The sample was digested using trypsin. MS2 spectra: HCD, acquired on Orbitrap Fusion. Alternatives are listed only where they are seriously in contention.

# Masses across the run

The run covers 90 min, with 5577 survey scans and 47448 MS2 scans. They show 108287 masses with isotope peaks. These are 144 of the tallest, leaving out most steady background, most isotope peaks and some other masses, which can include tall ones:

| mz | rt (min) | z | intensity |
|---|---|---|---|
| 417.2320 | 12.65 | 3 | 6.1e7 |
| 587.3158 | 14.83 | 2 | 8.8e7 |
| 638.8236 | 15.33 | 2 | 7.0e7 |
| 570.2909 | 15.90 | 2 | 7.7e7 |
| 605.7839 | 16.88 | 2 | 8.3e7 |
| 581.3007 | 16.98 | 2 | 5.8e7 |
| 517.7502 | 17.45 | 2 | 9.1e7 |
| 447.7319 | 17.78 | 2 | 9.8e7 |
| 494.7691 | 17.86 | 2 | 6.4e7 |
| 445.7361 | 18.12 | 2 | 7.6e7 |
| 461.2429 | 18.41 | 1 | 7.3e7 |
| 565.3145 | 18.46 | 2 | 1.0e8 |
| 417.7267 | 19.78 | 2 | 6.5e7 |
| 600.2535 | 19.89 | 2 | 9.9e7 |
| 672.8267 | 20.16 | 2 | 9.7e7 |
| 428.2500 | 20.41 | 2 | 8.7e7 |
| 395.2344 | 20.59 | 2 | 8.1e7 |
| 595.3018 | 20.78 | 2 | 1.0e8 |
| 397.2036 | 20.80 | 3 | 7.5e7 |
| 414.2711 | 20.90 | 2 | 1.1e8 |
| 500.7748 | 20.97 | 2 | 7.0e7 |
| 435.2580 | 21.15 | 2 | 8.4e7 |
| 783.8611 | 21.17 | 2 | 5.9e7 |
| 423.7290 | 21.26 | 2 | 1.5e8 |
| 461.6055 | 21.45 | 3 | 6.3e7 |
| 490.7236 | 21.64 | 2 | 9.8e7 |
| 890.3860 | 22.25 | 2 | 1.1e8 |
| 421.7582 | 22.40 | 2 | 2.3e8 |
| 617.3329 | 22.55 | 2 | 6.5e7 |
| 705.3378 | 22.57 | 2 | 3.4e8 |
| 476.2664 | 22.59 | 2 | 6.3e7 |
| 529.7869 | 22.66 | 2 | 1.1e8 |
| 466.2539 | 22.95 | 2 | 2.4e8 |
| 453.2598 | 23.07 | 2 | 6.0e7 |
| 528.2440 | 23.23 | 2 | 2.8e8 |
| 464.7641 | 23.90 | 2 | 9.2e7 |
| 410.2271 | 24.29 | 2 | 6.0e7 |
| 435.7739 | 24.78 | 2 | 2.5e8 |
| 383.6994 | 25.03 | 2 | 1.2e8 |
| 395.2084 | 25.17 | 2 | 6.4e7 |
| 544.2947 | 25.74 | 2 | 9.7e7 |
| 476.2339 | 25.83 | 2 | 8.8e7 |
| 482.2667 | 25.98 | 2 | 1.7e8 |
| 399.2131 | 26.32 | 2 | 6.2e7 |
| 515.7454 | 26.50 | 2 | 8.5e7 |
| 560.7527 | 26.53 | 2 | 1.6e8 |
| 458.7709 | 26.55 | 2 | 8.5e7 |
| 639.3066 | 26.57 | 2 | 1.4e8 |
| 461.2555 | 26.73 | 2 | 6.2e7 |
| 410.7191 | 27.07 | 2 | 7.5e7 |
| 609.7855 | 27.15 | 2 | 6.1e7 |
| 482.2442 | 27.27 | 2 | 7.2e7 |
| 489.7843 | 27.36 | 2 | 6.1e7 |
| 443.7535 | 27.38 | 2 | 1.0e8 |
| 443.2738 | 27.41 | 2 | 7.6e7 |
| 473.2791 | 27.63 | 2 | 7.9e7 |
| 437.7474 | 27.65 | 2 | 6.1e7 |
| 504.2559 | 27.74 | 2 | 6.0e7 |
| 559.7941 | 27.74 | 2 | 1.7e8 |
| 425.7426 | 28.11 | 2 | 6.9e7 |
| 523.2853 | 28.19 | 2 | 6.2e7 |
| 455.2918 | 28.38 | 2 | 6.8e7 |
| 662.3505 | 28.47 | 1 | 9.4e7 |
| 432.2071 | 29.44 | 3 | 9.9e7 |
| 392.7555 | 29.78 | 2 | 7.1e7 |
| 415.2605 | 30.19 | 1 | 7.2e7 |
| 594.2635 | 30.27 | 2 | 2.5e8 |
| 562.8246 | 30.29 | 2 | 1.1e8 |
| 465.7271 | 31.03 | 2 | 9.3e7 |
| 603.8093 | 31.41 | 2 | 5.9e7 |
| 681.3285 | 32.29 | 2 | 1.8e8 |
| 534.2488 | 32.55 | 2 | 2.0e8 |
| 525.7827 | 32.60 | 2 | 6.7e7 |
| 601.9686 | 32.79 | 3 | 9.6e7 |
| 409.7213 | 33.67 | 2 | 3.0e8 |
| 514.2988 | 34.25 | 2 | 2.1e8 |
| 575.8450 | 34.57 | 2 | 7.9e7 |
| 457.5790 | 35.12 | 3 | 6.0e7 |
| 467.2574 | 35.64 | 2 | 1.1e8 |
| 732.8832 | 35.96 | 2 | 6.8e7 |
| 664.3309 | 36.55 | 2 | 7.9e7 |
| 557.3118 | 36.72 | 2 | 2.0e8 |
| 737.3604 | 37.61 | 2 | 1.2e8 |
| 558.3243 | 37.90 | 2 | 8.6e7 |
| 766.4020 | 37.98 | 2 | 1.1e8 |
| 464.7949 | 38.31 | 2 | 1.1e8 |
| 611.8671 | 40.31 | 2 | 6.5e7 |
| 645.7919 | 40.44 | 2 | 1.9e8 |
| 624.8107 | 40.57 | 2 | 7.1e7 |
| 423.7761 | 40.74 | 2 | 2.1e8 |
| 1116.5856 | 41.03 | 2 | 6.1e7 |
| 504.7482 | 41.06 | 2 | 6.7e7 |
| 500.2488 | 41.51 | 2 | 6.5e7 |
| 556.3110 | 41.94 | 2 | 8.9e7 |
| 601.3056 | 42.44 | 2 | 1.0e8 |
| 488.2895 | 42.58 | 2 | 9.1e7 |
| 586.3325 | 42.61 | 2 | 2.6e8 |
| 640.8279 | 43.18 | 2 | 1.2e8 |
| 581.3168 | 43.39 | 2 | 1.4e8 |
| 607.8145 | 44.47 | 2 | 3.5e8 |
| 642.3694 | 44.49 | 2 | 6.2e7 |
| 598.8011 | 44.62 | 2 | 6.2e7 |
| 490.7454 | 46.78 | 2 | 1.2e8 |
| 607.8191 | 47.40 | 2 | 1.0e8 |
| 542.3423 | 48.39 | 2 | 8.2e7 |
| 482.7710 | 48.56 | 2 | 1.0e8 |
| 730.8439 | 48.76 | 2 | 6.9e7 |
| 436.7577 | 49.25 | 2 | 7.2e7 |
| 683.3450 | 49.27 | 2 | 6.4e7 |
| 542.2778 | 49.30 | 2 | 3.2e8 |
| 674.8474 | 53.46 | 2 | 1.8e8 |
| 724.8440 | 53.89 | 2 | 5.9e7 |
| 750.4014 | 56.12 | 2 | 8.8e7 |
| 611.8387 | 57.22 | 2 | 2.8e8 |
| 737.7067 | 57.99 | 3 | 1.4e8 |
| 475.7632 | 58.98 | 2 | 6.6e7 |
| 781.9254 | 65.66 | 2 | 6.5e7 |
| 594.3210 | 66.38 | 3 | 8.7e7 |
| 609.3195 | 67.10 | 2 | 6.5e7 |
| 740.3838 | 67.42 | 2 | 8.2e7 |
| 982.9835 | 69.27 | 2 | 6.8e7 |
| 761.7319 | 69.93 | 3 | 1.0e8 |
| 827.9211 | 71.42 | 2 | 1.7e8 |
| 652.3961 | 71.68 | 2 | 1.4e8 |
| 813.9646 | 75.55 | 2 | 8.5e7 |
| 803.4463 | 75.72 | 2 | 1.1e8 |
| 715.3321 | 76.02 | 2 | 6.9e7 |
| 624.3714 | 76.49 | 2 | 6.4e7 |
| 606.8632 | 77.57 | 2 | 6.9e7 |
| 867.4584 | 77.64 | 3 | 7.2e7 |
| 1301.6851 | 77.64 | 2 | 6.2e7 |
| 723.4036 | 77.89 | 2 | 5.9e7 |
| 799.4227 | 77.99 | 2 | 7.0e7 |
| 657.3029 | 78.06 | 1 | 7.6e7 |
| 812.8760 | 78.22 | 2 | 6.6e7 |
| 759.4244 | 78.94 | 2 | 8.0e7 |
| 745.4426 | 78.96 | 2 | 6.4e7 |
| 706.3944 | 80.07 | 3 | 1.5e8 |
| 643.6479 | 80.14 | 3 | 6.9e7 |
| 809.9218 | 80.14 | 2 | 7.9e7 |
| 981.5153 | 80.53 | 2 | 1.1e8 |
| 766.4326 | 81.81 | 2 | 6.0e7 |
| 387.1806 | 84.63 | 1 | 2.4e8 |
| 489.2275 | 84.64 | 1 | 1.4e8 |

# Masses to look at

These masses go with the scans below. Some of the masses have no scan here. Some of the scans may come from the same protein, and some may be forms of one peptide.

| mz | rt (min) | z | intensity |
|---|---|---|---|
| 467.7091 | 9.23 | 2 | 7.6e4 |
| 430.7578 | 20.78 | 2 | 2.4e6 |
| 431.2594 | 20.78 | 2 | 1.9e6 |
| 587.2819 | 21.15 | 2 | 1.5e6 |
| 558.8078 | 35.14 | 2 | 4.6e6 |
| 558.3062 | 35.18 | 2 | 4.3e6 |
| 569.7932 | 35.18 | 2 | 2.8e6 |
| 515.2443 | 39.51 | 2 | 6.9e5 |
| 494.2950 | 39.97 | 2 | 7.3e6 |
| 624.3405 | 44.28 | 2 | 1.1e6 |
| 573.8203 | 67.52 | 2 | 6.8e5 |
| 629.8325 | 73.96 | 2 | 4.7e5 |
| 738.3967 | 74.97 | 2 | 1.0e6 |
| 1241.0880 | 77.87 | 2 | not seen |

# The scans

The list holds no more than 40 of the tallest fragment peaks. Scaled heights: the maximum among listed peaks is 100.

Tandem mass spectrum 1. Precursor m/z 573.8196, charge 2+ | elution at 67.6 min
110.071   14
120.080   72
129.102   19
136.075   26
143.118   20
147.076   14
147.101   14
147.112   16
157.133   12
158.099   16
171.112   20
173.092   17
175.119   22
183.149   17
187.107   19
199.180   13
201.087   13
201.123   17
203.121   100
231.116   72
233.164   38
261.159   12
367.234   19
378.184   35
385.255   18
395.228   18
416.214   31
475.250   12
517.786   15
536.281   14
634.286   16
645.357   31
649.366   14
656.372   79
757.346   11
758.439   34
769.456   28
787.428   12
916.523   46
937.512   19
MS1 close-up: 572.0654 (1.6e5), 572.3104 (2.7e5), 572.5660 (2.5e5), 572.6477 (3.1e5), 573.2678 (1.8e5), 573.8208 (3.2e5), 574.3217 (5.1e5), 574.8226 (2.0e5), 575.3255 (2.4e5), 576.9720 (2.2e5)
Top candidate: MVFIGVDLPR
ID confidence: 99%
Matched peaks: [(175.119, "y1 +R"), (385.255, "y3 +LP"), (656.372, "y6 +GVD"), (769.456, "y7 +I"), (916.523, "y8 +F"), (231.116, "b2 +MV"), (378.184, "b3 +F"), (203.121, "a2"), (143.118, "int(IG-28)"), (171.112, "int(IG)"), (233.164, "int(FI-28)"), (261.159, "int(FI)"), (120.080, "immonium F")]

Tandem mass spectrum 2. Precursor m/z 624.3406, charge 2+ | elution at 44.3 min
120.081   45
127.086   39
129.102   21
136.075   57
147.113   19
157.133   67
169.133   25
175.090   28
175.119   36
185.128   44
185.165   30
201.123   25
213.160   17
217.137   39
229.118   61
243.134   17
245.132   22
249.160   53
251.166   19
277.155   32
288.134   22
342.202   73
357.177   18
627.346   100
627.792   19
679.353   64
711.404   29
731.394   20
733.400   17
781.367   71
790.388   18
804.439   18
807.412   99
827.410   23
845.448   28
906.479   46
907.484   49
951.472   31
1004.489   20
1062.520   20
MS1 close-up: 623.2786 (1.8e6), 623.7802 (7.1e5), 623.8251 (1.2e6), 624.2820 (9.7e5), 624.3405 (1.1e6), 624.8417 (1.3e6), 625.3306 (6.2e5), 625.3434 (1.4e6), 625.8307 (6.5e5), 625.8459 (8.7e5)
Top candidate: IDIVQGNFVSR
ID confidence: 99%
Matched peaks: [(175.119, "y1 +R"), (679.353, "y6"), (807.412, "y7 +Q"), (906.479, "y8 +V"), (229.118, "b2 +ID"), (342.202, "b3 +I"), (790.388, "y7-17"), (201.123, "a2"), (120.081, "immonium F"), (907.484, "y8 M+1")]

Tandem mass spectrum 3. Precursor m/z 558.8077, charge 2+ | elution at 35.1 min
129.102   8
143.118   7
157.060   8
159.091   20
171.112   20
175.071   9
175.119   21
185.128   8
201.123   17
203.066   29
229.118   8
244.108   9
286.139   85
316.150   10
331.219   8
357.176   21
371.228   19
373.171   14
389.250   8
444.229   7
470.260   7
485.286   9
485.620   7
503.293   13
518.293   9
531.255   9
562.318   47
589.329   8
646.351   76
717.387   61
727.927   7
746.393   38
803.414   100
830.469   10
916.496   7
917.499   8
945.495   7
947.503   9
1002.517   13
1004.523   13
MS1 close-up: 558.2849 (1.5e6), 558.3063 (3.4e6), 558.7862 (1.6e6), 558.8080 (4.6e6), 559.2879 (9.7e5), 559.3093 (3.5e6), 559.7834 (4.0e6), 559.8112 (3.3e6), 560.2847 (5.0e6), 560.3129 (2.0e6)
Top candidate: IGDLAGAELTR with an M+1 precursor
ID confidence: 99%
Matched peaks: [(175.119, "y1 +R"), (389.250, "y3 +LT"), (518.293, "y4 +E"), (589.329, "y5 +A"), (646.351, "y6 +G"), (717.387, "y7 +A"), (830.469, "y8 +L"), (945.495, "y9 +D"), (1002.517, "y10 +G"), (171.112, "b2 +IG"), (286.139, "b3 +D"), (470.260, "b5 +LA"), (143.118, "a2"), (185.128, "int(LA)"), (201.123, "int(DL-28)"), (229.118, "int(DL)"), (357.176, "int(GDLA)")]

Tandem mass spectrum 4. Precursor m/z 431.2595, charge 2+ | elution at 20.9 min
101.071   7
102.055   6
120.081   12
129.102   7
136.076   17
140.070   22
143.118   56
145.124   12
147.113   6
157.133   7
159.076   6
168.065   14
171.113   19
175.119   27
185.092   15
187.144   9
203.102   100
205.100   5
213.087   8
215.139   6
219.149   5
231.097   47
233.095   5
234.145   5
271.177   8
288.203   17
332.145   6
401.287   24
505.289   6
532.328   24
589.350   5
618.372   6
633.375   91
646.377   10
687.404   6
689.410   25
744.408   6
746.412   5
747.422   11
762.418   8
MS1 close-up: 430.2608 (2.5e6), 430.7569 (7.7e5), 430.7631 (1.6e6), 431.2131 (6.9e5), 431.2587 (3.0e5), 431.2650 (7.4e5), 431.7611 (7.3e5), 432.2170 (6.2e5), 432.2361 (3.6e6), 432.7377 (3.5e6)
Top candidate: LTGELLSK with an M+1 precursor
ID confidence: 80%
Matched peaks: [(147.113, "y1 +K"), (234.145, "y2 +S"), (589.350, "y5 +ELL"), (646.377, "y6 +G"), (747.422, "y7 +T"), (215.139, "b2 +LT"), (129.102, "y1-18"), (187.144, "a2"), (102.055, "immonium E")]

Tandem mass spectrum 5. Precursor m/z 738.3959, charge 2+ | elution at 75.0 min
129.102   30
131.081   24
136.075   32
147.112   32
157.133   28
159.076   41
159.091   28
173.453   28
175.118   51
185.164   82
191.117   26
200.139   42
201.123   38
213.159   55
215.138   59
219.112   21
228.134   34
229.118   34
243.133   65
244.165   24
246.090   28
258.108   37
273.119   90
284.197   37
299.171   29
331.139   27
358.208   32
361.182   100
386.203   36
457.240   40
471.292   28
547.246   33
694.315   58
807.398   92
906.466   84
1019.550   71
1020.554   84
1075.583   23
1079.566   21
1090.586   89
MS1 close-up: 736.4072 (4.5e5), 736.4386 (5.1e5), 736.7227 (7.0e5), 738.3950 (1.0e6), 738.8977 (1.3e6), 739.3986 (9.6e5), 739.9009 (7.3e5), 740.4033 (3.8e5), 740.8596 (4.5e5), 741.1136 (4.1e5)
Top candidate: SANIALVLFADGER
ID confidence: 99%
Matched peaks: [(175.118, "y1 +R"), (361.182, "y3 +GE"), (547.246, "y5 +AD"), (694.315, "y6 +F"), (807.398, "y7 +L"), (906.466, "y8 +V"), (1019.550, "y9 +L"), (1090.586, "y10 +A"), (159.076, "b2 +SA"), (273.119, "b3 +N"), (386.203, "b4 +I"), (457.240, "b5 +A"), (131.081, "a2"), (358.208, "a4"), (185.164, "int(LV-28)"), (191.117, "int(FA-28)"), (200.139, "int(NI-28)"), (213.159, "int(LV)"), (219.112, "int(FA)"), (228.134, "int(NI)"), (284.197, "int(ALV)"), (299.171, "int(ANI)"), (1020.554, "y9 M+1")]

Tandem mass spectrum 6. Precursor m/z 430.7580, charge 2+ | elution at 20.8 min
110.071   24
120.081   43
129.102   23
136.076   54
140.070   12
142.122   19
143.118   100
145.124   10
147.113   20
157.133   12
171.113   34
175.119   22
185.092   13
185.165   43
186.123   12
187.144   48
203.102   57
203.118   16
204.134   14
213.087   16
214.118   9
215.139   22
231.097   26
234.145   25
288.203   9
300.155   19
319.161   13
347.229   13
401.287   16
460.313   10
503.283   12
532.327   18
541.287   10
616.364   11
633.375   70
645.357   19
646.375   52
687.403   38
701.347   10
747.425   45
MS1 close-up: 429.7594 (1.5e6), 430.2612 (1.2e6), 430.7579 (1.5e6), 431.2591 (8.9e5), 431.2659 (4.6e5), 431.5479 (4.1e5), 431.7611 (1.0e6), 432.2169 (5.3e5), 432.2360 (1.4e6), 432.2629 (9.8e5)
Top candidate: LTGELLSK
ID confidence: 99%
Matched peaks: [(147.113, "y1 +K"), (234.145, "y2 +S"), (347.229, "y3 +L"), (460.313, "y4 +L"), (646.375, "y6 +GE"), (747.425, "y7 +T"), (215.139, "b2 +LT"), (129.102, "y1-18"), (187.144, "a2"), (300.155, "int(GEL)")]

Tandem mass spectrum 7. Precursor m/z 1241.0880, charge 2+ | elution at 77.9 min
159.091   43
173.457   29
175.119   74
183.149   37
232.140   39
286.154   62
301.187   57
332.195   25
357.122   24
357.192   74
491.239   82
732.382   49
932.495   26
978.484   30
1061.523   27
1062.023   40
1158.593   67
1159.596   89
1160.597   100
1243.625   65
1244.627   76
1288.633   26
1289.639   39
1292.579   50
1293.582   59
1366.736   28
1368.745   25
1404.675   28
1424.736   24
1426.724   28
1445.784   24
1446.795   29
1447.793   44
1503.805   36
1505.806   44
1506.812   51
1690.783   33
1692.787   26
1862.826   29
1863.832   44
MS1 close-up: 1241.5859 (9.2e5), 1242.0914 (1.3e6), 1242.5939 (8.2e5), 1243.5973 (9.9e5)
Top candidate: VWAFLGDGETDEPESLGAIGMAGR with an M+3 precursor
ID confidence: 90%
Matched peaks: [(175.119, "y1 +R"), (232.140, "y2 +G"), (491.239, "y5 +GMA"), (732.382, "y8 +GAI"), (932.495, "y10 +SL"), (1158.593, "y12 +PE"), (286.154, "b2 +VW"), (357.192, "b3 +A"), (332.195, "int(AFL)"), (159.091, "immonium W"), (1159.596, "y12 M+1"), (1160.597, "y12 M+2")]

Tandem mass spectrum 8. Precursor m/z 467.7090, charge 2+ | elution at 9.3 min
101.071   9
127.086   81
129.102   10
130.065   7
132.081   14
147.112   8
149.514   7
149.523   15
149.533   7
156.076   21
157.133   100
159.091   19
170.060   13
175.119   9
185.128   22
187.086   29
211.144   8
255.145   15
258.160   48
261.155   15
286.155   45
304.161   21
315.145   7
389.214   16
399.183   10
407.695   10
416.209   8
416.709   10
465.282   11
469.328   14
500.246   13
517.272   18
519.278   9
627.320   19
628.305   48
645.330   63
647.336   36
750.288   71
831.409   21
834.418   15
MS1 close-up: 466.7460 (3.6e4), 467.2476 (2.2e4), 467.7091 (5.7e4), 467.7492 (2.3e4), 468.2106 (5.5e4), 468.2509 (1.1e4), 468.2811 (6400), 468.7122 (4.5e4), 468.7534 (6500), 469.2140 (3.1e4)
Top candidate: AISEDDER
ID confidence: 90%
Matched peaks: [(175.119, "y1 +R"), (304.161, "y2 +E"), (750.288, "y6"), (185.128, "b2 +AI"), (286.155, "y2-18"), (157.133, "a2")]

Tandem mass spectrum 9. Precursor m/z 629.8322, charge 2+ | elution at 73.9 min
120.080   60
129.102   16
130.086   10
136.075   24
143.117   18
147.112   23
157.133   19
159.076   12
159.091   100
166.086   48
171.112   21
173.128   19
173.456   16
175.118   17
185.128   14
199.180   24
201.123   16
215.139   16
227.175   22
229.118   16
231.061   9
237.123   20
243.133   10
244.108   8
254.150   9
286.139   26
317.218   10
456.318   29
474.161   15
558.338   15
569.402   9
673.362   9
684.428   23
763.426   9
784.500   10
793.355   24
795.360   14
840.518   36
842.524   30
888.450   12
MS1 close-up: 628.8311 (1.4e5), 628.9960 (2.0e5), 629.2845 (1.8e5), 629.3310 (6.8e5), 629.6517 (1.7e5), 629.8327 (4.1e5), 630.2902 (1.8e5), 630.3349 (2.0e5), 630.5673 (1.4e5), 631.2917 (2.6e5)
Top candidate: DDWGVEVPLVK with an M+2 precursor
ID confidence: 99%
Matched peaks: [(147.112, "y1 +K"), (456.318, "y4 +PLV"), (684.428, "y6 +EV"), (840.518, "y8 +GV"), (231.061, "b2 +DD"), (474.161, "b4 +WG"), (129.102, "y1-18"), (130.086, "y1-17"), (286.139, "int(GVE)"), (159.091, "immonium W")]

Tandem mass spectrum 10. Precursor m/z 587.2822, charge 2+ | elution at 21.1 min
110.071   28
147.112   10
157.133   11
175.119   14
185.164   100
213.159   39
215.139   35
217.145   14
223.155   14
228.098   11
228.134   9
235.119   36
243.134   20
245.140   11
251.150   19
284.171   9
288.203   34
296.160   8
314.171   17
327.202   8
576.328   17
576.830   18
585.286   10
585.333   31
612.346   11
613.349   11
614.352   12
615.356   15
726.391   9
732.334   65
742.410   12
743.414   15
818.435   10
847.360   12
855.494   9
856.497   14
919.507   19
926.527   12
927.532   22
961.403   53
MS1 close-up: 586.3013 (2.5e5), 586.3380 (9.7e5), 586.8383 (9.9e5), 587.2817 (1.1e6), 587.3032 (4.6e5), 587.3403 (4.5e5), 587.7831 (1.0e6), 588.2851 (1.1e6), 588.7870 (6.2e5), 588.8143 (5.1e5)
Top candidate: VINDPAEMER
ID confidence: 90%
Matched peaks: [(175.119, "y1 +R"), (732.334, "y6"), (847.360, "y7 +D"), (961.403, "y8 +N"), (213.159, "b2 +VI"), (327.202, "b3 +N"), (185.164, "a2")]

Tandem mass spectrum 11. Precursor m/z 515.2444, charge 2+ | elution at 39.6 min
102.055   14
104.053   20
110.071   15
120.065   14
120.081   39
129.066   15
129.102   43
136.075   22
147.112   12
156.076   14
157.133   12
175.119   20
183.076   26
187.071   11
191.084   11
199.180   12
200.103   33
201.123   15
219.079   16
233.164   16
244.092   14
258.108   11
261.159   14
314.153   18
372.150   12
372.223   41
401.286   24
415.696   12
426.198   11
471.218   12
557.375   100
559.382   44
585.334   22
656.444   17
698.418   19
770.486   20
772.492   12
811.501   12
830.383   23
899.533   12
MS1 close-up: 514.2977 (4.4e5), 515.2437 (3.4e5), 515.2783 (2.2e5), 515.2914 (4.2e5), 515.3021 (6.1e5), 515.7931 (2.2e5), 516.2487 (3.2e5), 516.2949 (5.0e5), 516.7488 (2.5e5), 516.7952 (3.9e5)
Top candidate: unknown

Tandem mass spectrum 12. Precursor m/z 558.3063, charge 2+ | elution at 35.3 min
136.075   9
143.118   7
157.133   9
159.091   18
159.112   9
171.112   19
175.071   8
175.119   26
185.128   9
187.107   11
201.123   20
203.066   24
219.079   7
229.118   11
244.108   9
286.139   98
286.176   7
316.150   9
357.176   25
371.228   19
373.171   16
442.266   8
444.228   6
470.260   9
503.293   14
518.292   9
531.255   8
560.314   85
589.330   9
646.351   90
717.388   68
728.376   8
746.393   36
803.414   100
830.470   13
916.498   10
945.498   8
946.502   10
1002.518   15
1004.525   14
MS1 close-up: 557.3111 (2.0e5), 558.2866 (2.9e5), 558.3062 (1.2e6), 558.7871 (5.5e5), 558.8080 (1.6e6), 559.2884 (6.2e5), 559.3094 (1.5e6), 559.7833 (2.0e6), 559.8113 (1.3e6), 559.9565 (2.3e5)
Top candidate: IGDLAGAELTR
ID confidence: 99%
Matched peaks: [(175.119, "y1 +R"), (518.292, "y4 +ELT"), (589.330, "y5 +A"), (646.351, "y6 +G"), (717.388, "y7 +A"), (830.470, "y8 +L"), (945.498, "y9 +D"), (1002.518, "y10 +G"), (171.112, "b2 +IG"), (286.139, "b3 +D"), (470.260, "b5 +LA"), (143.118, "a2"), (442.266, "a5"), (157.133, "int(LA-28)"), (185.128, "int(LA)"), (201.123, "int(DL-28)"), (229.118, "int(DL)"), (357.176, "int(GDLA)"), (946.502, "y9 M+1")]

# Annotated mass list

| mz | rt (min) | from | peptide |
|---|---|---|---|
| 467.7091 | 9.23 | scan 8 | AISEDDER |
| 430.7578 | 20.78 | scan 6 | LTGELLSK |
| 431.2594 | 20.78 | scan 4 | LTGELLSK with an M+1 precursor (uncertain) |
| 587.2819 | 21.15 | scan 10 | VINDPAEMER |
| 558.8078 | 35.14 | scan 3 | IGDLAGAELTR with an M+1 precursor |
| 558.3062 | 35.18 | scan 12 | IGDLAGAELTR |
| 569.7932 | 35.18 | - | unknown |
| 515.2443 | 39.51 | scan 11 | unknown |
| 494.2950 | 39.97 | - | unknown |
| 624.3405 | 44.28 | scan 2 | IDIVQGNFVSR |
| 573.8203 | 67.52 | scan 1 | MVFIGVDLPR |
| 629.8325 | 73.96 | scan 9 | DDWGVEVPLVK with an M+2 precursor |
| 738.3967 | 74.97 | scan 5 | SANIALVLFADGER |
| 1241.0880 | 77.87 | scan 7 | VWAFLGDGETDEPESLGAIGMAGR with an M+3 precursor |